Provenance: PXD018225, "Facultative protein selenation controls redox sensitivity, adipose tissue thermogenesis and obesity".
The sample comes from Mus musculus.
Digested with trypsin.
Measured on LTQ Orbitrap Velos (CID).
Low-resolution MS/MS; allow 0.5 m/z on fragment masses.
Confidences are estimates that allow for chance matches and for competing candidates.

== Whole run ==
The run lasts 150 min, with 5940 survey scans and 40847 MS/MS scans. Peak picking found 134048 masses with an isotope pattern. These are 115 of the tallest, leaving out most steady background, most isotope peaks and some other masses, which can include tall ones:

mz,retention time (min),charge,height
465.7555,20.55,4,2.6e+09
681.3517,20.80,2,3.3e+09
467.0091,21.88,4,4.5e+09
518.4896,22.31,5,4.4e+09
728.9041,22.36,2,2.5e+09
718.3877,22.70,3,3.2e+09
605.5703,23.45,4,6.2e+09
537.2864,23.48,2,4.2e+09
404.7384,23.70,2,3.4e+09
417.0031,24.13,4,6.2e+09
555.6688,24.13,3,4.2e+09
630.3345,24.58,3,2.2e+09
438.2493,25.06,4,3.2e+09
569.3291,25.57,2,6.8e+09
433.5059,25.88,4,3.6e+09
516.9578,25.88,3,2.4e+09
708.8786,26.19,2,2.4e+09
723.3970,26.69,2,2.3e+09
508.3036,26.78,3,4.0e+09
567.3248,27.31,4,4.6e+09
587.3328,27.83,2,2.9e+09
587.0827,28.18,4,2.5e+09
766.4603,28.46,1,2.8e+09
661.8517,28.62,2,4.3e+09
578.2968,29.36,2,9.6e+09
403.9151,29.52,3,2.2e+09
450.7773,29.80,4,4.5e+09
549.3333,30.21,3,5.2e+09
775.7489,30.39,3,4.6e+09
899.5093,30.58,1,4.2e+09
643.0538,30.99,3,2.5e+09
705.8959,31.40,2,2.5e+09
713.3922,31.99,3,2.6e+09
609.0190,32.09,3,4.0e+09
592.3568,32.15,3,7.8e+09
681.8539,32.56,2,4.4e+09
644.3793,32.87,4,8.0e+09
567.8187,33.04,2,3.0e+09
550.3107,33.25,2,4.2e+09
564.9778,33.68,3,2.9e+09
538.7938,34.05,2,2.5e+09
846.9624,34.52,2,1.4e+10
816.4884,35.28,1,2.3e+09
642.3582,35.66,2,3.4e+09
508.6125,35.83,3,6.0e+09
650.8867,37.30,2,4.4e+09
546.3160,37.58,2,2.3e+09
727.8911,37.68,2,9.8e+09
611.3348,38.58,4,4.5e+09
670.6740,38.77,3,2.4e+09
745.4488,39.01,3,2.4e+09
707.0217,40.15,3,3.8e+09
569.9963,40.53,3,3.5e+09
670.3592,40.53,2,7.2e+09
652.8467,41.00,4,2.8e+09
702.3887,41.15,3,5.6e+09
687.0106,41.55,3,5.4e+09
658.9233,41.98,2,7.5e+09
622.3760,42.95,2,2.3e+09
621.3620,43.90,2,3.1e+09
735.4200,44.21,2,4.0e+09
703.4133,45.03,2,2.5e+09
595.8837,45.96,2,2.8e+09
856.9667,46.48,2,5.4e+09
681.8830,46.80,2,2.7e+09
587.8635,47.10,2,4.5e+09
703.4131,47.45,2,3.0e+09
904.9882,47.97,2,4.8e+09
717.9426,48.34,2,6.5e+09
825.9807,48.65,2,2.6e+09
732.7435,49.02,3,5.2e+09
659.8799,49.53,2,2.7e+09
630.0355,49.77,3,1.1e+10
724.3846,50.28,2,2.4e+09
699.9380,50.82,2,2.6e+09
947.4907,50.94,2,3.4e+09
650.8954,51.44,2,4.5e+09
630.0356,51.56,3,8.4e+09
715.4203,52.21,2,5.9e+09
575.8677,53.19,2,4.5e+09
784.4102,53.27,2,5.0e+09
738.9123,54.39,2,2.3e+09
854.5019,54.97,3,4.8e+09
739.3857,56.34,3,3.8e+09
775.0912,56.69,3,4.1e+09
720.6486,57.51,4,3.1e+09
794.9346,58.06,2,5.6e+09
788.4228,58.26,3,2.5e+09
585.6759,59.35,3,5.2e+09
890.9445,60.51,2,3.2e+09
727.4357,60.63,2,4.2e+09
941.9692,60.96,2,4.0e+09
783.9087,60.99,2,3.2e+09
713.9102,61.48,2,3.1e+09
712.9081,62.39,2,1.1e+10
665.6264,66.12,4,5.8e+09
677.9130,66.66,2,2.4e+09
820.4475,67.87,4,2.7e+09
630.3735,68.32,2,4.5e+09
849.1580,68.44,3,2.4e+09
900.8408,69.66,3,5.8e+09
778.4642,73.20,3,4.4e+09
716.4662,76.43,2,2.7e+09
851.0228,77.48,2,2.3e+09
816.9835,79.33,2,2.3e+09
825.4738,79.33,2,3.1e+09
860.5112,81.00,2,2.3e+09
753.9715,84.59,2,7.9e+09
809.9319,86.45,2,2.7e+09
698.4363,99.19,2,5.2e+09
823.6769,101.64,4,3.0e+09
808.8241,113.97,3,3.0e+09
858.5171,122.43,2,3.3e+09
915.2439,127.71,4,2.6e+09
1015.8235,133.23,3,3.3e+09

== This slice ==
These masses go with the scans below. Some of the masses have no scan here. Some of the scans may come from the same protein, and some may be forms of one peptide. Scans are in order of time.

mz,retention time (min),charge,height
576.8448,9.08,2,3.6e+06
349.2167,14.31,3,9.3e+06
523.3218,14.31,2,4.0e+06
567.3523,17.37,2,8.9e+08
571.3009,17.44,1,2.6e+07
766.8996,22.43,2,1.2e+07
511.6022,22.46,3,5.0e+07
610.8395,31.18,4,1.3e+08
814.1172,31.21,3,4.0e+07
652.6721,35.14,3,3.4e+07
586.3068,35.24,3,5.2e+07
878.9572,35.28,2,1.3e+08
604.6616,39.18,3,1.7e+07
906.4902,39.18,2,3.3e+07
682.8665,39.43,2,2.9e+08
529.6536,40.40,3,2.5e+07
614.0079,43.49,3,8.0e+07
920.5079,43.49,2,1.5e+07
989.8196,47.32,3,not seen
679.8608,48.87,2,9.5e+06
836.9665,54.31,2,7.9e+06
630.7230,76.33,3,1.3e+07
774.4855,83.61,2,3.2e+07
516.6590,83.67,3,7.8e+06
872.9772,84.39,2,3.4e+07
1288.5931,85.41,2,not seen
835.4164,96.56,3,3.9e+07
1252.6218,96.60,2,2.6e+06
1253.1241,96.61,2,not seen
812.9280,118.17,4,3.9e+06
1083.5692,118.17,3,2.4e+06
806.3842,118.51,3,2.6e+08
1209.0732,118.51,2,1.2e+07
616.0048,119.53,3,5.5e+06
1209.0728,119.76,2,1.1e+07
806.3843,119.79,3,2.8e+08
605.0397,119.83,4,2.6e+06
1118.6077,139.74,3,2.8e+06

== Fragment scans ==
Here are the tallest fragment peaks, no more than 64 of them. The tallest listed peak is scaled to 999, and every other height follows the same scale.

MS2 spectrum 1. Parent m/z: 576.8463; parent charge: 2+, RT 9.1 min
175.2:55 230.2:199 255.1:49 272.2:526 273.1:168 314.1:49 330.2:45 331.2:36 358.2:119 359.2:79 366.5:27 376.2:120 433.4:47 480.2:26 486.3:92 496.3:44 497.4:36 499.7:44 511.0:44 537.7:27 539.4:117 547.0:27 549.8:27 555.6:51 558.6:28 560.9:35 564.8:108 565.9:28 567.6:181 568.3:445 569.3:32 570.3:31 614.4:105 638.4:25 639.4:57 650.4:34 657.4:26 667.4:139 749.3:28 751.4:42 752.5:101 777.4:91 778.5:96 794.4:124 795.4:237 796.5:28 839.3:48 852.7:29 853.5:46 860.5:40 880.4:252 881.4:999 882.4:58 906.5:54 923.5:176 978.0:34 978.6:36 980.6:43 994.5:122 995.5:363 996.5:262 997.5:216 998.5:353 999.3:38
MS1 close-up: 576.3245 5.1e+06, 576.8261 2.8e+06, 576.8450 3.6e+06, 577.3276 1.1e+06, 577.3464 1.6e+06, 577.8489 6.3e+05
Potential peptides:
  [+229.1629]-AGAGAAPRPR (doubtful)
Peak identities: 175.2: y1 | 255.1: y2-NH3 | 272.2: y2 | 330.2: a2 | 358.2: b2 | 486.3: b4 | 539.4: b5-H2O | 568.3: precursor-H2O(2+) | 650.4: y6-NH3 | 667.4: y6 | 777.4: y8-H2O | 778.5: y8-NH3 | 795.4: y8 | 796.5: y8+i | 853.5: a8 | 881.4: b8 | 882.4: b8+i | 978.6: b9

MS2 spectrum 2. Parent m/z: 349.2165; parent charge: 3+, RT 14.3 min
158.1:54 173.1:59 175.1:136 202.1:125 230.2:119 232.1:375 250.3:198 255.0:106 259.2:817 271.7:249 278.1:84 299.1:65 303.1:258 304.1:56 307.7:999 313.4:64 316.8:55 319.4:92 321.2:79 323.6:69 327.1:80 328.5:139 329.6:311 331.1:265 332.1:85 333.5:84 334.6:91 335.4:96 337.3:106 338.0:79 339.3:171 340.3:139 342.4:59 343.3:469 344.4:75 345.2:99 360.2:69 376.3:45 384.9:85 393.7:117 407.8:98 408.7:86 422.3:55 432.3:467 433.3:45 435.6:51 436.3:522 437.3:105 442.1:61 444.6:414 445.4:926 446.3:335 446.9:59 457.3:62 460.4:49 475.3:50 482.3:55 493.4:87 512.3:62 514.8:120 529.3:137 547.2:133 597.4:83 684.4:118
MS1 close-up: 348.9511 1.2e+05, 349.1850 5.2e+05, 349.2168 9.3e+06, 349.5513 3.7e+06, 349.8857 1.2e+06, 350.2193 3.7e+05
Potential peptides:
  [+229.1629]-LRDSLGR (confident)
Peak identities: 158.1: y1-NH3 | 173.1: y3(2+) | 175.1: y1 | 232.1: y2 | 250.3: b2(2+) | 307.7: b3(2+) | 343.3: b1 | 345.2: y3 | 407.8: b5(2+) | 432.3: y4 | 433.3: y4+i | 436.3: b6(2+) | 482.3: b2-NH3 | 547.2: y5 | 597.4: b3-NH3

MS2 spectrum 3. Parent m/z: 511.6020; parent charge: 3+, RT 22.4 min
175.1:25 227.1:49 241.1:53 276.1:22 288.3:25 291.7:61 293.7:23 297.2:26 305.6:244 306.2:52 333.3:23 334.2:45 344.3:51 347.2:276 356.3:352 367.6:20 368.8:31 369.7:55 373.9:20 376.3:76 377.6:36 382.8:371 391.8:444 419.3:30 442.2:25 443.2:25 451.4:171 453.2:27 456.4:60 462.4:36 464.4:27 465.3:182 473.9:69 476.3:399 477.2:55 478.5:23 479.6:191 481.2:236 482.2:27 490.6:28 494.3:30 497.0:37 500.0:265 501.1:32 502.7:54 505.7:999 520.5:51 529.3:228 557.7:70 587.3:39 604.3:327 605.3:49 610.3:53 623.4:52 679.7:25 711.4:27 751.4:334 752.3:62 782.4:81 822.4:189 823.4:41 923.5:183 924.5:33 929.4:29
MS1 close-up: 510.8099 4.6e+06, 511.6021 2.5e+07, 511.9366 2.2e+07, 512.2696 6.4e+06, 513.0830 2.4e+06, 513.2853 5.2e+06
Potential peptides:
  [+229.1629]-NHETAFQGMLR (confident)
Peak identities: 175.1: y1 | 288.3: y2 | 305.6: b3(2+) | 344.3: b1 | 347.2: b4-H2O(2+) | 356.3: b4(2+) | 376.3: y6(2+) | 382.8: b5-H2O(2+) | 391.8: b5(2+) | 419.3: y3 | 465.3: b6(2+) | 476.3: y4 | 477.2: y4+i | 481.2: b2 | 482.2: b2+i | 505.7: precursor-H2O(3+) | 529.3: b7(2+) | 557.7: b8(2+) | 604.3: y5 | 605.3: y5+i | 610.3: b3 | 623.4: b9(2+) | 711.4: b4 | 751.4: y6 | 752.3: y6+i | 782.4: b5 | 822.4: y7 | 823.4: y7+i | 923.5: y8 | 924.5: y8+i | 929.4: b6

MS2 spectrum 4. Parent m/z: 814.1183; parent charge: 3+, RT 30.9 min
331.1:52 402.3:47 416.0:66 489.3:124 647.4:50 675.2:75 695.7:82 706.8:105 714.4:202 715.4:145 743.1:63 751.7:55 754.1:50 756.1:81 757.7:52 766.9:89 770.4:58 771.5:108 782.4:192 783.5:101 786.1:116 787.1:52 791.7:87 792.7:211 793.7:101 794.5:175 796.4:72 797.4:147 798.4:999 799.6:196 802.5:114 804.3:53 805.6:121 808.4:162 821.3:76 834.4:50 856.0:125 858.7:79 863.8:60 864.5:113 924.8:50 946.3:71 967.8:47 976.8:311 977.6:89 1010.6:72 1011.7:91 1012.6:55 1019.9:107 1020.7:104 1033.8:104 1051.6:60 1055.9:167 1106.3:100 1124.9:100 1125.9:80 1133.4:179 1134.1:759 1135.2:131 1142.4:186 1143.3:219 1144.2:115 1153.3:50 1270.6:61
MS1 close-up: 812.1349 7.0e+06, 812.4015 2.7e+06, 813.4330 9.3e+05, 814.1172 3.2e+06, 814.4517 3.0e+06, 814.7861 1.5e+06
Potential peptides:
  [+229.1629]-TASPQPPQLSNLRPPSHIDR (confident)
Peak identities: 331.1: b1 | 489.3: b3 | 714.4: b5 | 766.9: y13(2+) | 794.5: b6-NH3 | 804.3: y7-NH3 | 808.4: precursor-H2O(3+) | 821.3: y7 | 976.8: y17(2+) | 1010.6: b17-H2O(2+) | 1019.9: b17(2+) or y18(2+) | 1055.9: y19(2+) | 1134.1: b19(2+)

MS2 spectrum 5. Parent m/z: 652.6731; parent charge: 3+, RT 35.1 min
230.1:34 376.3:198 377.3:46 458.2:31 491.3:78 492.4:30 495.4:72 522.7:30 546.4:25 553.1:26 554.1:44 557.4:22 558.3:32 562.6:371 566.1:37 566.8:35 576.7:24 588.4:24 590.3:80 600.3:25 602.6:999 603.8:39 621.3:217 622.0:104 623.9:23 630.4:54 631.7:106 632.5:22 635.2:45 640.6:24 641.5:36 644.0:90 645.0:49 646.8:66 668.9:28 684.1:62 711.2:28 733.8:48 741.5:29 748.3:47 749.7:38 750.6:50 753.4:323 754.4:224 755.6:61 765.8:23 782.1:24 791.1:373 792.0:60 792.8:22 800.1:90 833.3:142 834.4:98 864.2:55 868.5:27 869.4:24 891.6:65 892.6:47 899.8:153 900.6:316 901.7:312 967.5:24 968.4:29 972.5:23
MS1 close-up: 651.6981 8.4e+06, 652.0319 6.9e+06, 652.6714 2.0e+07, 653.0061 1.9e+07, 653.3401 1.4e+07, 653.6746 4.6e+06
Potential peptides:
  [+229.1629]-C[+125.0477]YPDRVDYVDK[+229.1629] (confident)
Peak identities: 376.3: y1 | 458.2: b1 | 491.3: y2 | 492.4: y2+i | 562.6: y7(2+) | 590.3: y3 | 602.6: b7(2+) | 621.3: b2 | 753.4: y4 | 791.1: b10(2+) | 833.3: b4 | 834.4: b4+i | 868.5: y5 | 967.5: y6

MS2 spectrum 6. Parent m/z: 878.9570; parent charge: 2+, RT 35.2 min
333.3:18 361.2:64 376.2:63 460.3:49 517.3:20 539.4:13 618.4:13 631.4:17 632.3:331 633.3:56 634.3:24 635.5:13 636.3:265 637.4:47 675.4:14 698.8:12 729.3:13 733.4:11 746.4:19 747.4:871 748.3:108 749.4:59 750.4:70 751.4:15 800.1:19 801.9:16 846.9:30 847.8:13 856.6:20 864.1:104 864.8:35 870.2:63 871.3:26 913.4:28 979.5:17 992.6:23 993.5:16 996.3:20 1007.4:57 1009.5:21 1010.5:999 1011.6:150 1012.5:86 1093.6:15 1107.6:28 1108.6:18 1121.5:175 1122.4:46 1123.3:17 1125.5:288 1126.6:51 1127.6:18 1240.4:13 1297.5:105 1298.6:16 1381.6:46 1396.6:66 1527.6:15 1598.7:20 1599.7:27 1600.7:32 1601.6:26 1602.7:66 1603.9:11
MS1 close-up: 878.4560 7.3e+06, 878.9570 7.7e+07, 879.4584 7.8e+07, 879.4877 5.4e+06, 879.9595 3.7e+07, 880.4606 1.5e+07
Potential peptides:
  [+229.1629]-MVGDDPYNPYK[+229.1629] (confident)
Peak identities: 361.2: b1 | 376.2: y1 | 460.3: b2 | 517.3: b3 | 632.3: b4 | 633.3: b4+i | 636.3: y3 | 637.4: y3+i | 729.3: b5-H2O | 747.4: b5 | 748.3: b5+i | 750.4: y4 | 751.4: y4+i | 913.4: y5 | 992.6: y6-H2O | 1007.4: b7 | 1010.5: y6 | 1011.6: y6+i | 1107.6: y7-H2O | 1121.5: b8 | 1122.4: b8+i | 1125.5: y7 | 1126.6: y7+i | 1297.5: y9 | 1298.6: y9+i | 1381.6: b10 | 1396.6: y10

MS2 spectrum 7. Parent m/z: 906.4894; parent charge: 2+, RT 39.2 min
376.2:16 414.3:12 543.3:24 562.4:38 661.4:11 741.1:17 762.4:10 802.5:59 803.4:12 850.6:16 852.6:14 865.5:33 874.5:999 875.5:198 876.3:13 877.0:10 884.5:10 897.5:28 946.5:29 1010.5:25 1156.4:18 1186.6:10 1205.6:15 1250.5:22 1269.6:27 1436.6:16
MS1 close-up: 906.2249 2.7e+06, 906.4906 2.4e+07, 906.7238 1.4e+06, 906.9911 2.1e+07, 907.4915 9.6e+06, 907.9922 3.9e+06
Potential peptides:
  [+229.1629]-ALESGDM[+15.9949]TTVWK[+229.1629] (fairly confident)
Peak identities: 414.3: b2 | 543.3: b3 | 562.4: y2 | 661.4: y3 | 762.4: y4 | 802.5: b6 | 803.4: b6+i | 897.5: precursor-H2O(2+) | 1010.5: y6 | 1250.5: b10 | 1269.6: y9 | 1436.6: b11

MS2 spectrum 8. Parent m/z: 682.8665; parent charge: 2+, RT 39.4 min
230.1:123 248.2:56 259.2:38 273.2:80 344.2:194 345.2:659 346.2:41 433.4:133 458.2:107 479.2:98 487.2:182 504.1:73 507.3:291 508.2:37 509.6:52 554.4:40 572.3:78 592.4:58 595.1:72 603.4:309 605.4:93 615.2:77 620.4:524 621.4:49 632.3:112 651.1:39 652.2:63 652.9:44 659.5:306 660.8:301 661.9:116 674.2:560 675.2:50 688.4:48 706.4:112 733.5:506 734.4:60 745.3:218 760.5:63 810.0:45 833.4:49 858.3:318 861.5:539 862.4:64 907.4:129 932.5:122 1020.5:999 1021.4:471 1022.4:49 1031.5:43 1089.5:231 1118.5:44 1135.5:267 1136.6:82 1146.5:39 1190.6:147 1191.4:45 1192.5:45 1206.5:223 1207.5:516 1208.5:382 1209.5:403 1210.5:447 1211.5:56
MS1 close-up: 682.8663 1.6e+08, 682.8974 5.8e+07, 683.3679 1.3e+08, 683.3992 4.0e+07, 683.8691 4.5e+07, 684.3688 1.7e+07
Potential peptides:
  [+229.1629]-NYLLQC[+125.0477]TR (confident)
Peak identities: 344.2: b1 | 479.2: a2 | 487.2: y3-NH3 | 504.1: y3 | 507.3: b2 | 508.2: b2+i | 592.4: a3 | 603.4: b3-NH3 | 615.2: y4-NH3 | 620.4: b3 | 621.4: b3+i | 632.3: y4 | 674.2: precursor-H2O(2+) | 733.5: b4 | 734.4: b4+i | 745.3: y5 | 833.4: a5 | 858.3: y6 | 861.5: b5 | 862.4: b5+i | 1089.5: b6 | 1190.6: b7 | 1191.4: b7+i

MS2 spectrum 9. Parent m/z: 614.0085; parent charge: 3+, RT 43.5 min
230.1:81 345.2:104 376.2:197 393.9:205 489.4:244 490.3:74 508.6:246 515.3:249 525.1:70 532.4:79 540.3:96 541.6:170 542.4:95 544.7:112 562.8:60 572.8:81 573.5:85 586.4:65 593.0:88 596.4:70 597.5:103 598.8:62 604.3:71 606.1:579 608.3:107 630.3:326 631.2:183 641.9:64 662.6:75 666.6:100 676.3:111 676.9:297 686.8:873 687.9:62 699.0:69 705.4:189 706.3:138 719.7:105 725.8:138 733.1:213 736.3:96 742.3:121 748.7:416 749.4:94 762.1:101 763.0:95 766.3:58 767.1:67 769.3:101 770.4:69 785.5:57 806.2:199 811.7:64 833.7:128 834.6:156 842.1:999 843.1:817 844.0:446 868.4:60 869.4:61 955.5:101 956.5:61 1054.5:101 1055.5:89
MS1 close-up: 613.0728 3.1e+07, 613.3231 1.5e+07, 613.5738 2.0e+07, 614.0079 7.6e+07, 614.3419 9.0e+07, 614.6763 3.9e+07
Potential peptides:
  [+229.1629]-DVADRWYSEIK[+229.1629] (confident)
Peak identities: 345.2: b1 | 376.2: y1 | 393.9: b5(2+) | 489.4: y2 | 490.3: y2+i | 515.3: b3 | 606.1: y7(2+) | 608.3: precursor-H2O(3+) | 630.3: b4 | 676.3: b9(2+) | 699.0: y9(2+) | 705.4: y4 | 733.1: b10(2+) | 748.7: y10(2+) | 868.4: y5 | 1054.5: y6

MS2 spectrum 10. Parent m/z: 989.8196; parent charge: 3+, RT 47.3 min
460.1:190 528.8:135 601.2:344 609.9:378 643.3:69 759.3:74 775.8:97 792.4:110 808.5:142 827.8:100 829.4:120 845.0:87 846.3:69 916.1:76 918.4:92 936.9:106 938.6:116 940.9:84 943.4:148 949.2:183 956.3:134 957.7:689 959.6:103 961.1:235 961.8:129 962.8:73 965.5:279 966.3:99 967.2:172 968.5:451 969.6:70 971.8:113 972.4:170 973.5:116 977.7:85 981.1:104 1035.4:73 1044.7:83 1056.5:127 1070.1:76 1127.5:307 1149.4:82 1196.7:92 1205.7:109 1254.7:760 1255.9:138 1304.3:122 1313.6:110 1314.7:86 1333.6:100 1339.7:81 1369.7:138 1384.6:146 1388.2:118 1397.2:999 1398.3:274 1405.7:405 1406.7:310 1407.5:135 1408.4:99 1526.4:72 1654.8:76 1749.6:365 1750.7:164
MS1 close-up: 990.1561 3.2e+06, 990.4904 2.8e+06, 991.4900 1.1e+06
Potential peptides:
  [+229.1629]-GQC[+125.0477]GENLAWASYDQTGK[+229.1629]DVADR (confident)
Peak identities: 460.1: y4 | 528.8: y12(3+) or b7(2+) | 609.9: y9(2+) | 643.3: b3 | 775.8: y19(3+) | 792.4: y12(2+) | 827.8: y13(2+) | 829.4: b5 | 943.4: b6 | 956.3: y15(2+) | 972.4: y7-NH3 | 973.5: y7-NH3+i | 981.1: b15-H2O(2+) | 1056.5: b7 | 1070.1: y17(2+) | 1127.5: b8 | 1254.7: b18(2+) | 1304.3: b19(2+) | 1313.6: b9 | 1314.7: b9+i | 1333.6: y10 | 1339.7: b20(2+) | 1384.6: b10 | 1388.2: b21-H2O(2+) | 1397.2: b21(2+) | 1654.8: y13 | 1749.6: b13 | 1750.7: b13+i

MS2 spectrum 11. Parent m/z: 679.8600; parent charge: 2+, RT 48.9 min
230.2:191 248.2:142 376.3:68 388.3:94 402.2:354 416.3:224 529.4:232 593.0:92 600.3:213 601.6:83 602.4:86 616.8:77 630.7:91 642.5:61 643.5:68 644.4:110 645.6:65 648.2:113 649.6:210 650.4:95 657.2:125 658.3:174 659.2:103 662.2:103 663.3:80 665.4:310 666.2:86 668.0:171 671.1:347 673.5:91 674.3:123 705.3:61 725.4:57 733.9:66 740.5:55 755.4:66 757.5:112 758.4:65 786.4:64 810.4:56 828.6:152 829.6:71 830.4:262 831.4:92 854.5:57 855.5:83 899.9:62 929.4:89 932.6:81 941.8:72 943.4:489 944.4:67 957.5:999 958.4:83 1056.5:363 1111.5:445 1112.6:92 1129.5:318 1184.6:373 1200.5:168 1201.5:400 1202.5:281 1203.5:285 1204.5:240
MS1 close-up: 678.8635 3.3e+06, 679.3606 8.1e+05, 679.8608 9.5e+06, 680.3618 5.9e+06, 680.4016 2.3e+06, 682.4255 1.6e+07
Potential peptides:
  [+229.1629]-WLC[+125.0477]AEVQR (confident)
Peak identities: 388.3: a1 | 402.2: y3 | 416.3: b1 | 529.4: b2 | 602.4: y5 | 671.1: precursor-H2O(2+) | 757.5: b3 | 758.4: b3+i | 810.4: b4-H2O | 830.4: y6 | 831.4: y6+i | 929.4: a5 | 943.4: y7 | 944.4: y7+i | 957.5: b5 | 958.4: b5+i | 1056.5: b6 | 1184.6: b7

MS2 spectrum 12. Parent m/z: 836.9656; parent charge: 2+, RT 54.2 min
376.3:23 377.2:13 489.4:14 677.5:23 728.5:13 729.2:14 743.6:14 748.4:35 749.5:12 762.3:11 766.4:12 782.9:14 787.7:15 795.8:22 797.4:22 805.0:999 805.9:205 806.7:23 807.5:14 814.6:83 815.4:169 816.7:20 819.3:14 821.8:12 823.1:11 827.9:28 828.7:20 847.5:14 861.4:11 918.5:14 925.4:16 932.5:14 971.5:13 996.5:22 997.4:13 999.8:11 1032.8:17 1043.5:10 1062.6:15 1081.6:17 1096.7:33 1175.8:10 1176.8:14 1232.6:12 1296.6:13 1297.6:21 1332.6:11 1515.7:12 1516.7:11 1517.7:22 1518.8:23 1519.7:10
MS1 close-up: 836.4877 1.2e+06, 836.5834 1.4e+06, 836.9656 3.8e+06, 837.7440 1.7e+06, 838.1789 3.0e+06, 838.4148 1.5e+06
Potential peptides:
  [+229.1629]-FSM[+15.9949]GSAVAGMLK[+229.1629] (fairly confident)
Peak identities: 376.3: y1 | 489.4: y2 | 677.5: y4 | 748.4: y5 | 749.5: y5+i | 827.9: precursor-H2O(2+) | 996.5: b8 | 997.4: b8+i | 1297.6: b11

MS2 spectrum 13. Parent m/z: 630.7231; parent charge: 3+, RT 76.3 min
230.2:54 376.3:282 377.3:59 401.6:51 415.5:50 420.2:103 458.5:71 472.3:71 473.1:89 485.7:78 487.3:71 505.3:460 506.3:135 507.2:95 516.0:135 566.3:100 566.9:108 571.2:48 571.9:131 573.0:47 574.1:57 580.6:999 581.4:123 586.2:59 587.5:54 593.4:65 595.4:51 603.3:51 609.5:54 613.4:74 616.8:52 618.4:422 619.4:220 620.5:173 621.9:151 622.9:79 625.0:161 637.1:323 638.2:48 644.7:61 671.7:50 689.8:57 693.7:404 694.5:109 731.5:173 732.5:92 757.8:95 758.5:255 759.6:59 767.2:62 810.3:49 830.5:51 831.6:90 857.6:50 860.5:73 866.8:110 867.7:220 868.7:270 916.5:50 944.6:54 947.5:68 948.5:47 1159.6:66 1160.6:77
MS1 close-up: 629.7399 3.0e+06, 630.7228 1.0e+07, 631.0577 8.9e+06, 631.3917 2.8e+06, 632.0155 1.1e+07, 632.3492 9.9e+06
Potential peptides:
  [+229.1629]-FRSPIISEIIEK[+229.1629] (confident)
Peak identities: 376.3: y1 | 472.3: b6(2+) | 487.3: y2-H2O | 505.3: y2 | 506.3: y2+i | 516.0: b7(2+) | 580.6: b8(2+) | 603.3: b3-NH3 | 618.4: y3 | 619.4: y3+i | 625.0: precursor-H2O(3+) | 637.1: b9(2+) | 693.7: b10(2+) | 731.5: y4 | 732.5: y4+i | 757.8: y11(2+) or b11(2+) | 830.5: b5 | 860.5: y5 | 947.5: y6 | 948.5: y6+i | 1159.6: b8

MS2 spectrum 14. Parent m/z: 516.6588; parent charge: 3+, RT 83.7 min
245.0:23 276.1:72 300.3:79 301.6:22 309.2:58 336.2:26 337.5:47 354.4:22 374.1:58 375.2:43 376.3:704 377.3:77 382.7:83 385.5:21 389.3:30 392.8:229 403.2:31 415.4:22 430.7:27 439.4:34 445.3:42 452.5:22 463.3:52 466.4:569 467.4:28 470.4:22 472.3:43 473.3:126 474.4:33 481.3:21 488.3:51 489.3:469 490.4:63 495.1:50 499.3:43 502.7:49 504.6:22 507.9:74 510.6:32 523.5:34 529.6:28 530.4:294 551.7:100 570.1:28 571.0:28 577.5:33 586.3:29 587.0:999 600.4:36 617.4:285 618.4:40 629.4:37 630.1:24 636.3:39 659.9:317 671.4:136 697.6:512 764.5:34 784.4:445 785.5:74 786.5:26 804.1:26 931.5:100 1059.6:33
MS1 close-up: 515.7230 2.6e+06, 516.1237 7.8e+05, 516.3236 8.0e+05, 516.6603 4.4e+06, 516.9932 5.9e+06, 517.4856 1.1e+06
Potential peptides:
  [+229.1629]-LEAQLFQLK[+229.1629] (confident)
Peak identities: 336.2: b4(2+) | 376.3: y1 | 377.3: y1+i | 382.7: y4(2+) | 392.8: b5(2+) | 439.4: y5(2+) | 466.4: b6(2+) | 489.3: y2 | 490.4: y2+i | 530.4: b7(2+) | 587.0: b8(2+) | 600.4: y3-NH3 | 617.4: y3 | 618.4: y3+i | 671.4: b4 | 764.5: y4 | 784.4: b5 | 785.5: b5+i | 931.5: b6 | 1059.6: b7

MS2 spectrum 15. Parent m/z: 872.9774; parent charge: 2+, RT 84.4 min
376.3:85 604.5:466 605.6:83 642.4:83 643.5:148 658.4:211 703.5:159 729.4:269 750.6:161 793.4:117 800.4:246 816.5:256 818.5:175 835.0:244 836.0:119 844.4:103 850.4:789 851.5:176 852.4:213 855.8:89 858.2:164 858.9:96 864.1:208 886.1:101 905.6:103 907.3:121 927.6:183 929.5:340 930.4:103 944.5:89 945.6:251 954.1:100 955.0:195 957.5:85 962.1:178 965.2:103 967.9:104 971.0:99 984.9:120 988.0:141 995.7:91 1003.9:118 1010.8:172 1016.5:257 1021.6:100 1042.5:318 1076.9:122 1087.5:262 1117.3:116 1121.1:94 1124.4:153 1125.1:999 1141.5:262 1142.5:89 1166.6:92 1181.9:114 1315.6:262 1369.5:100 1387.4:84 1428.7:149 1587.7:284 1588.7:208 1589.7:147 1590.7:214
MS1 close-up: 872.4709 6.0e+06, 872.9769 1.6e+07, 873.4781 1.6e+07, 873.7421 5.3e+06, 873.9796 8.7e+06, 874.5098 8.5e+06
Potential peptides:
  [+229.1629]-SLC[+125.0477]AAELVC[+125.0477]K[+229.1629] (confident)
Peak identities: 376.3: y1 | 604.5: y2 | 605.6: y2+i | 658.4: b3 | 703.5: y3 | 729.4: b4 | 800.4: b5 | 816.5: y4 | 864.1: precursor-H2O(2+) | 929.5: b6 | 930.4: b6+i | 945.6: y5 | 1016.5: y6 | 1042.5: b7 | 1087.5: y7 | 1141.5: b8 | 1142.5: b8+i | 1315.6: y8 | 1428.7: y9

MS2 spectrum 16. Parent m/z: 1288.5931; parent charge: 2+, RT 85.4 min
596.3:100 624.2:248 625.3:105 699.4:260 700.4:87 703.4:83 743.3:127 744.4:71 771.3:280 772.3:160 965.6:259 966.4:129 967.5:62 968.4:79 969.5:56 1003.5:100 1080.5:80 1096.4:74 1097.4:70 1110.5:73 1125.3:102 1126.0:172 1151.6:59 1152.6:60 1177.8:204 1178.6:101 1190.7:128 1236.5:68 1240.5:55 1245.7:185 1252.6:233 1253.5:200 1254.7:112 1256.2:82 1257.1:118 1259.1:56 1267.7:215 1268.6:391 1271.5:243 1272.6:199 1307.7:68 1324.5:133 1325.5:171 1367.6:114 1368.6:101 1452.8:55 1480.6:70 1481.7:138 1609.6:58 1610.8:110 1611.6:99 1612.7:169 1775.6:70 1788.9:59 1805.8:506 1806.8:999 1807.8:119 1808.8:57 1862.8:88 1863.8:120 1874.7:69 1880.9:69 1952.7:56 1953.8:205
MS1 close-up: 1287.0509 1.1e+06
Potential peptides:
  C[+125.0477]EEHFPVEIDTADYVSSGPSIR (confident)
Peak identities: 596.3: a4 | 624.2: b4 | 625.3: b4+i | 703.4: y7 | 743.3: a5 | 771.3: b5 | 772.3: b5+i | 965.6: y9 | 966.4: y9+i | 1080.5: y10 | 1096.4: b8 | 1110.5: y20(2+) | 1151.6: y11 | 1252.6: y12 | 1253.5: y12+i | 1324.5: b10 | 1367.6: y13 | 1368.6: y13+i | 1480.6: y14 | 1609.6: y15 | 1788.9: y17-NH3 | 1805.8: y17

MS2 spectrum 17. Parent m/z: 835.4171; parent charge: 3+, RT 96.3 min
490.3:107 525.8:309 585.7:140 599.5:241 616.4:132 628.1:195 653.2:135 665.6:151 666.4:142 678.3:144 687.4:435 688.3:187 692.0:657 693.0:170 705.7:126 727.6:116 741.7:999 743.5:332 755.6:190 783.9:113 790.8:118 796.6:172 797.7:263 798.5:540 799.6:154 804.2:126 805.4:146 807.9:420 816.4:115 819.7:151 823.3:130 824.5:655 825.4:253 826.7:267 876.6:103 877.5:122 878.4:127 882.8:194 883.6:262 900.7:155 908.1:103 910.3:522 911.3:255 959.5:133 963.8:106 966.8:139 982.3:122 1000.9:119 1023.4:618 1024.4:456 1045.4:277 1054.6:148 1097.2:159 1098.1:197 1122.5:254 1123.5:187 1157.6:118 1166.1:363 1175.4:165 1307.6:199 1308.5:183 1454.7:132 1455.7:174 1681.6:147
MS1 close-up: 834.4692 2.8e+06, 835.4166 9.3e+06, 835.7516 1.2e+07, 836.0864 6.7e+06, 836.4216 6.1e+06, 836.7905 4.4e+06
Potential peptides:
  [+229.1629]-VTWAHPEFGQVLASC[+125.0477]SFDR (confident)
Peak identities: 525.8: b7(2+) | 599.5: b8(2+) | 616.4: b3 | 628.1: b9(2+) | 687.4: b4 | 688.3: b4+i | 692.0: b10(2+) | 741.7: b11(2+) | 824.5: b5 | 825.4: b5+i | 910.3: y7 | 911.3: y7+i | 1023.4: y8 | 1024.4: y8+i | 1122.5: y9 | 1123.5: y9+i | 1307.6: y11 | 1308.5: y11+i | 1454.7: y12

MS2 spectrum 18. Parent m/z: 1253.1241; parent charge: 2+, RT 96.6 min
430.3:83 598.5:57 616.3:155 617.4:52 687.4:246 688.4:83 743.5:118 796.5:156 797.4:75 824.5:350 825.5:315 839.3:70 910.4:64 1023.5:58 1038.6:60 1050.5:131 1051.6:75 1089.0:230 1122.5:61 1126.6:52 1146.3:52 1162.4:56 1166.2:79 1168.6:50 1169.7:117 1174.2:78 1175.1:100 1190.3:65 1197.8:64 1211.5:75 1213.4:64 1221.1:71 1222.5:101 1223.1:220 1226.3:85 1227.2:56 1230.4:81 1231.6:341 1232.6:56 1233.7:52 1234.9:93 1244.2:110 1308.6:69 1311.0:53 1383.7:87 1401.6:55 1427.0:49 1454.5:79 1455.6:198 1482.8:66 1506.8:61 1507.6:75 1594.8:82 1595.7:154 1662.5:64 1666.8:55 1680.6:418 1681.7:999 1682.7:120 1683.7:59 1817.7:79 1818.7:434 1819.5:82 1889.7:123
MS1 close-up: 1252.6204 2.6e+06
Compared with scan 17, the neutral mass is about 1.00 Da heavier. Recurring here: that scan's b3, b4, b5, y7, y8 and y9.
Potential peptides:
  [+229.1629]-VTWAHPEFGQ[+0.9840]VLASC[+125.0477]SFDR (fairly confident)
Peak identities: 430.3: b2 | 616.3: b3 | 617.4: b3+i | 687.4: b4 | 688.4: b4+i | 796.5: a5 | 824.5: b5 | 839.3: y6 | 910.4: y7 | 1023.5: y8 | 1038.6: y17(2+) | 1050.5: b7 | 1051.6: b7+i | 1089.0: y18(2+) | 1122.5: y9 | 1169.7: a8 | 1244.2: precursor-H2O(2+) | 1308.6: y11 | 1383.7: b10 | 1455.6: y12 | 1482.8: b11 | 1595.7: b12 | 1666.8: b13 | 1681.7: y14 | 1682.7: y14+i | 1818.7: y15 | 1819.5: y15+i | 1889.7: y16

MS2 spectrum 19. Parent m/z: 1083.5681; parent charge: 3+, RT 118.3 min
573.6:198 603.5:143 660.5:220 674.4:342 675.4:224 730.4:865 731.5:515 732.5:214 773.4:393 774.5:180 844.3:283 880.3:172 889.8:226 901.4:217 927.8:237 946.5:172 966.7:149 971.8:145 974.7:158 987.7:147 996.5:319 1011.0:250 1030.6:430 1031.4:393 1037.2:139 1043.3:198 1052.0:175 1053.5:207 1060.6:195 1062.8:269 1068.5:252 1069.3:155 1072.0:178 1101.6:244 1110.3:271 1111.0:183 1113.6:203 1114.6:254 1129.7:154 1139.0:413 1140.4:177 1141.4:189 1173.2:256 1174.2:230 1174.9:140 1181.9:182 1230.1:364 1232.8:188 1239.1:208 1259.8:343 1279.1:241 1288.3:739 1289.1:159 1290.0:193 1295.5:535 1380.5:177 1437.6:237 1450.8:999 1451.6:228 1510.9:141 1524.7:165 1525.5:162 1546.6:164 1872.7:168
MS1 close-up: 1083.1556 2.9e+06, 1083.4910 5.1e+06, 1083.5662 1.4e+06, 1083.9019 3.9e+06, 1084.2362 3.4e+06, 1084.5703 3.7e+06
Potential peptides:
  [+229.1629]-ITN[+0.9840]DAREDEMEENLTQVGSILGNLK[+229.1629] (fairly confident)
Peak identities: 573.6: b8(2+) | 603.5: y3 | 660.5: y4 | 674.4: b4 | 773.4: y5 | 774.5: y5+i | 889.8: b13(2+) | 901.4: b6 | 996.5: b15(2+) | 1030.6: y8 or b7 | 1060.6: b16(2+) | 1110.3: y18(2+) or b17(2+) | 1129.7: y9 | 1173.2: b19-H2O(2+) | 1174.9: y19(2+) | 1181.9: b19(2+) | 1239.1: b20(2+) | 1288.3: y21(2+) | 1295.5: b21(2+) | 1380.5: b23(2+) | 1437.6: b24(2+)

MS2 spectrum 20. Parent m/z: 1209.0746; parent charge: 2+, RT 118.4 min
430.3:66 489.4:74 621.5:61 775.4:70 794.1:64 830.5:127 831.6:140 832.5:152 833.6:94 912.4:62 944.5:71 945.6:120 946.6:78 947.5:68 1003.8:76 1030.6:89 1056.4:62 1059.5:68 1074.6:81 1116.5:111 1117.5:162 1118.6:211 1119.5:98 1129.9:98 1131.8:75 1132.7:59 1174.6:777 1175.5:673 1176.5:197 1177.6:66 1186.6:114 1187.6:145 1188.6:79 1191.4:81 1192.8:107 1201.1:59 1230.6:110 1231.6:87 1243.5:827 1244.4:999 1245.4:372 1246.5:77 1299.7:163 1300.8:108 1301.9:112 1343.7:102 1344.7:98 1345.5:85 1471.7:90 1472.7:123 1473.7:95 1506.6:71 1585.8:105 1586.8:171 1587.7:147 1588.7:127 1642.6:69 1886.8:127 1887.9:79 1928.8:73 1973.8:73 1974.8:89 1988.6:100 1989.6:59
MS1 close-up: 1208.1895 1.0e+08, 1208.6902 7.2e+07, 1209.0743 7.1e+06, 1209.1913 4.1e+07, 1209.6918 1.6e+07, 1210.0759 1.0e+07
Potential peptides:
  [+229.1629]-EAPFTHFDPSC[+125.0477]LFPAC[+125.0477]R (fairly confident)
Peak identities: 430.3: b2 | 775.4: b5 | 794.1: b11(2+) | 831.6: y6 | 912.4: b6 | 1174.6: b8 | 1175.5: b8+i | 1243.5: y9 | 1586.8: b11 | 1587.7: b11+i | 1642.6: y12

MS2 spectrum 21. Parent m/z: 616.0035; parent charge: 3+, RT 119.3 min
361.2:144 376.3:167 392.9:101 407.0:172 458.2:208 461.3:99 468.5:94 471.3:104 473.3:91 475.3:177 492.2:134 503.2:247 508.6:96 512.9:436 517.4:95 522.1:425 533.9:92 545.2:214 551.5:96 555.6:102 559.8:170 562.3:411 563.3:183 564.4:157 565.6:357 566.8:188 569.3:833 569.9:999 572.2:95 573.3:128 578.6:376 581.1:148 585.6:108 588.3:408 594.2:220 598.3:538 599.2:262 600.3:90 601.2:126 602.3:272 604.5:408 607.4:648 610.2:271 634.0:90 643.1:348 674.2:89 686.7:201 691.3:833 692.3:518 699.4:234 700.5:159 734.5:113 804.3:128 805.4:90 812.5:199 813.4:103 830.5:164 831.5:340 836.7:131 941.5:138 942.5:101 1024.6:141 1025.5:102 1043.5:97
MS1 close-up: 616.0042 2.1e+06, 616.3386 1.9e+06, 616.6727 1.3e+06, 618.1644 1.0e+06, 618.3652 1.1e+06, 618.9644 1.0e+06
Potential peptides:
  [+229.1629]-IIQDIETIESNWR (confident)
Peak identities: 361.2: y2 | 471.3: b6(2+) | 475.3: y3 | 512.9: b7-H2O(2+) | 522.1: b7(2+) | 545.2: y4-NH3 | 562.3: y4 | 563.3: y4+i | 569.3: b8-H2O(2+) | 578.6: b8(2+) | 610.2: precursor-H2O(3+) | 643.1: b9(2+) | 686.7: b10(2+) | 691.3: y5 | 699.4: b4 | 804.3: y6 | 812.5: b5 | 813.4: b5+i | 836.7: b12(2+) | 941.5: b6 | 942.5: b6+i

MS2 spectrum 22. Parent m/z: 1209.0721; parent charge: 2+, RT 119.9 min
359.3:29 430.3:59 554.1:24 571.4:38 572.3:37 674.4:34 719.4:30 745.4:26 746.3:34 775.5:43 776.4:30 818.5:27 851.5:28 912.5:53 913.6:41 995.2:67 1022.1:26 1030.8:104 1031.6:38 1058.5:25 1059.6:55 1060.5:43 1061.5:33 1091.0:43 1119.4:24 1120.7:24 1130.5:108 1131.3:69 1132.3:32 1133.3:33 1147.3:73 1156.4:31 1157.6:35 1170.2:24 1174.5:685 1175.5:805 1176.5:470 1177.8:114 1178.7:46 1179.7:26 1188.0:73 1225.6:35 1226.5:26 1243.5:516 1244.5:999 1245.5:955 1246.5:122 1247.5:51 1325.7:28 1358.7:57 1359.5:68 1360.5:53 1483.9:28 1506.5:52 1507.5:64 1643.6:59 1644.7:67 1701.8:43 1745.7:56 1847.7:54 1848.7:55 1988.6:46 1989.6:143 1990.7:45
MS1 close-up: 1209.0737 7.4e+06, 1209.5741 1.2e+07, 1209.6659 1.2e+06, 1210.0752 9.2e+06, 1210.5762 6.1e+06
Same precursor as scan 20, but 2 min later. Recurring here: that scan's b2, b5, b6, b8 and y9.
Potential peptides:
  [+229.1629]-EAPFTHFDPSC[+125.0477]LFPAC[+125.0477]R (confident)
Peak identities: 359.3: b1 | 430.3: b2 | 571.4: y4 | 674.4: b4 | 775.5: b5 | 912.5: b6 | 1157.6: b8-NH3 | 1174.5: b8 | 1225.6: y9-H2O | 1243.5: y9

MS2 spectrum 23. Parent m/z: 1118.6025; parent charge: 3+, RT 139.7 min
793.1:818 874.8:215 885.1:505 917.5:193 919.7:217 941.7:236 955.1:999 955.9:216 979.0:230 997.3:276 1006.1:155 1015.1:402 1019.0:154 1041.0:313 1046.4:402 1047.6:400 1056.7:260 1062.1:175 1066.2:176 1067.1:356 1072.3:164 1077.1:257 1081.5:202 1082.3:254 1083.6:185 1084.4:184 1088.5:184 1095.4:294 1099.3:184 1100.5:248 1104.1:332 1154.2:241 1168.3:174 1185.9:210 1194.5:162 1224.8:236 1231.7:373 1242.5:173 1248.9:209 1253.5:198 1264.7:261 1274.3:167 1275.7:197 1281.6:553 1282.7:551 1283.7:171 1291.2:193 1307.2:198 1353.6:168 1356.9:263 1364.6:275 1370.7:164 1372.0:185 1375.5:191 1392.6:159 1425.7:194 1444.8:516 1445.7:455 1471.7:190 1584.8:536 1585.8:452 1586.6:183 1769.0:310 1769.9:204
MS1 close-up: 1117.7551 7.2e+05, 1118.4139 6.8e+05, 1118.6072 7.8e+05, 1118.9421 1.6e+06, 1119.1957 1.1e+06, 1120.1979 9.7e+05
Potential peptides:
  [+229.1629]-TVLELM[+15.9949]N[+0.9840]PEAQLPQVYPFAADLYQK[+229.1629] (doubtful)
  [+229.1629]-TVLELM[+15.9949]NPEAQLPQVYPFAADLYQ[+0.9840]K[+229.1629] (doubtful)
  [+229.1629]-TVLELM[+15.9949]NPEAQLPQ[+0.9840]VYPFAADLYQK[+229.1629] (doubtful)
The site of the modification is ambiguous.
Peak identities (first sequence): 885.1: y13(2+) | 941.7: y14(2+) | 1041.0: y16(2+) | 1154.2: y18(2+) | 1264.7: y9-NH3 | 1281.6: y9 | 1282.7: y9+i | 1425.7: b23(2+) | 1444.8: y10 | 1445.7: y10+i | 1769.0: y13 | 1769.9: y13+i

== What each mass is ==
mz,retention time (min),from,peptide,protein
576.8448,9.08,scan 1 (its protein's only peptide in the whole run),[+229.1629]-AGAGAAPRPR (only a guess),"Synm, if the peptide is right (rests on one peptide)"
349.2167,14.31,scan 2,[+229.1629]-LRDSLGR,Acad9
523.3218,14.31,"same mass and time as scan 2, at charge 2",[+229.1629]-LRDSLGR,Acad9
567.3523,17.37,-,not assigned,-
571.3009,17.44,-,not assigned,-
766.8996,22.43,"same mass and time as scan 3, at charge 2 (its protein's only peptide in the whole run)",[+229.1629]-NHETAFQGMLR,Mcl1 (rests on one peptide)
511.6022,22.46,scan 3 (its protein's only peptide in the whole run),[+229.1629]-NHETAFQGMLR,Mcl1 (rests on one peptide)
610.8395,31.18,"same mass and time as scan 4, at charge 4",[+229.1629]-TASPQPPQLSNLRPPSHIDR,Lox
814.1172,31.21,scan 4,[+229.1629]-TASPQPPQLSNLRPPSHIDR,Lox
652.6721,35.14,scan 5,[+229.1629]-C[+125.0477]YPDRVDYVDK[+229.1629],Vps35
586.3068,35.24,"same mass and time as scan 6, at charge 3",[+229.1629]-MVGDDPYNPYK[+229.1629],Lox
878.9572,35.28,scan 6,[+229.1629]-MVGDDPYNPYK[+229.1629],Lox
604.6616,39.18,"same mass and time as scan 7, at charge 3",[+229.1629]-ALESGDM[+15.9949]TTVWK[+229.1629],Iqgap1
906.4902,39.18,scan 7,[+229.1629]-ALESGDM[+15.9949]TTVWK[+229.1629],Iqgap1
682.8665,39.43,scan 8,[+229.1629]-NYLLQC[+125.0477]TR,Vps35
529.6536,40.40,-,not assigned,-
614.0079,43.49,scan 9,[+229.1629]-DVADRWYSEIK[+229.1629],Glipr2
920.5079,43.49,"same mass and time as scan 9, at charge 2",[+229.1629]-DVADRWYSEIK[+229.1629],Glipr2
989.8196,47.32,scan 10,[+229.1629]-GQC[+125.0477]GENLAWASYDQTGK[+229.1629]DVADR,Glipr2
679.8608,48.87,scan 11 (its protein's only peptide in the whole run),[+229.1629]-WLC[+125.0477]AEVQR,Tars3 (rests on one peptide)
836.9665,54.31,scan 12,[+229.1629]-FSM[+15.9949]GSAVAGMLK[+229.1629],Acad9
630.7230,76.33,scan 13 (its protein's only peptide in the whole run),[+229.1629]-FRSPIISEIIEK[+229.1629],Tmem126b (rests on one peptide)
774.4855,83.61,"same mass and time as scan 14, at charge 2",[+229.1629]-LEAQLFQLK[+229.1629],Gcc2
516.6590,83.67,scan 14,[+229.1629]-LEAQLFQLK[+229.1629],Gcc2
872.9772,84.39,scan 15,[+229.1629]-SLC[+125.0477]AAELVC[+125.0477]K[+229.1629],Btrc (or a close relative)
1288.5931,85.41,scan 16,C[+125.0477]EEHFPVEIDTADYVSSGPSIR,Mrps35
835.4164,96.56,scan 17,[+229.1629]-VTWAHPEFGQVLASC[+125.0477]SFDR,Seh1l
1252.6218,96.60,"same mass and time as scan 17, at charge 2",[+229.1629]-VTWAHPEFGQVLASC[+125.0477]SFDR,Seh1l
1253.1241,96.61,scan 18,[+229.1629]-VTWAHPEFGQ[+0.9840]VLASC[+125.0477]SFDR,Seh1l
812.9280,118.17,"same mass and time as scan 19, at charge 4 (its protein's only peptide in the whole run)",[+229.1629]-ITN[+0.9840]DAREDEMEENLTQVGSILGNLK[+229.1629],Snap23 (rests on one peptide)
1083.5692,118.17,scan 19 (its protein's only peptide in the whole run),[+229.1629]-ITN[+0.9840]DAREDEMEENLTQVGSILGNLK[+229.1629],Snap23 (rests on one peptide)
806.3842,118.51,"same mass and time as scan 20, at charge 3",[+229.1629]-EAPFTHFDPSC[+125.0477]LFPAC[+125.0477]R,Ca3
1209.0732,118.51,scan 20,[+229.1629]-EAPFTHFDPSC[+125.0477]LFPAC[+125.0477]R,Ca3
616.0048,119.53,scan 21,[+229.1629]-IIQDIETIESNWR,Btrc (or a close relative)
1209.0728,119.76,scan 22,[+229.1629]-EAPFTHFDPSC[+125.0477]LFPAC[+125.0477]R,Ca3
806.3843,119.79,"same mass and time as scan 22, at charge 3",[+229.1629]-EAPFTHFDPSC[+125.0477]LFPAC[+125.0477]R,Ca3
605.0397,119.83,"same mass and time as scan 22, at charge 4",[+229.1629]-EAPFTHFDPSC[+125.0477]LFPAC[+125.0477]R,Ca3
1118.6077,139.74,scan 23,[+229.1629]-TVLELM[+15.9949]N[+0.9840]PEAQLPQVYPFAADLYQK[+229.1629] (only a guess),"Iqgap1, if the peptide is right"

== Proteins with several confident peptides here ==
- Scans 2 and 12: 2 peptides of Complex I assembly factor ACAD9, mitochondrial (Acad9, Q8JZN5). These scans cover residues 309-320 and 475-481 of its 625 residues.
- Scans 4 and 6: 2 peptides of Protein-lysine 6-oxidase (Lox, P28301). These scans cover residues 140-170 of its 411 residues.
- Scans 5 and 8: 2 peptides of Vacuolar protein sorting-associated protein 35 (Vps35, Q9EQH3). These scans cover residues 151-158 and 361-371 of its 796 residues.
- Scans 9 and 10: 2 peptides of Golgi-associated plant pathogenesis-related protein 1 (Glipr2, Q9CYL5). These scans cover residues 61-88 of its 154 residues.
- Scans 15 and 21: 2 peptides of F-box/WD repeat-containing protein 1A (Btrc, Q3ULA2). These scans cover residues 204-213 and 275-287 of its 605 residues. Each could also come from a close relative.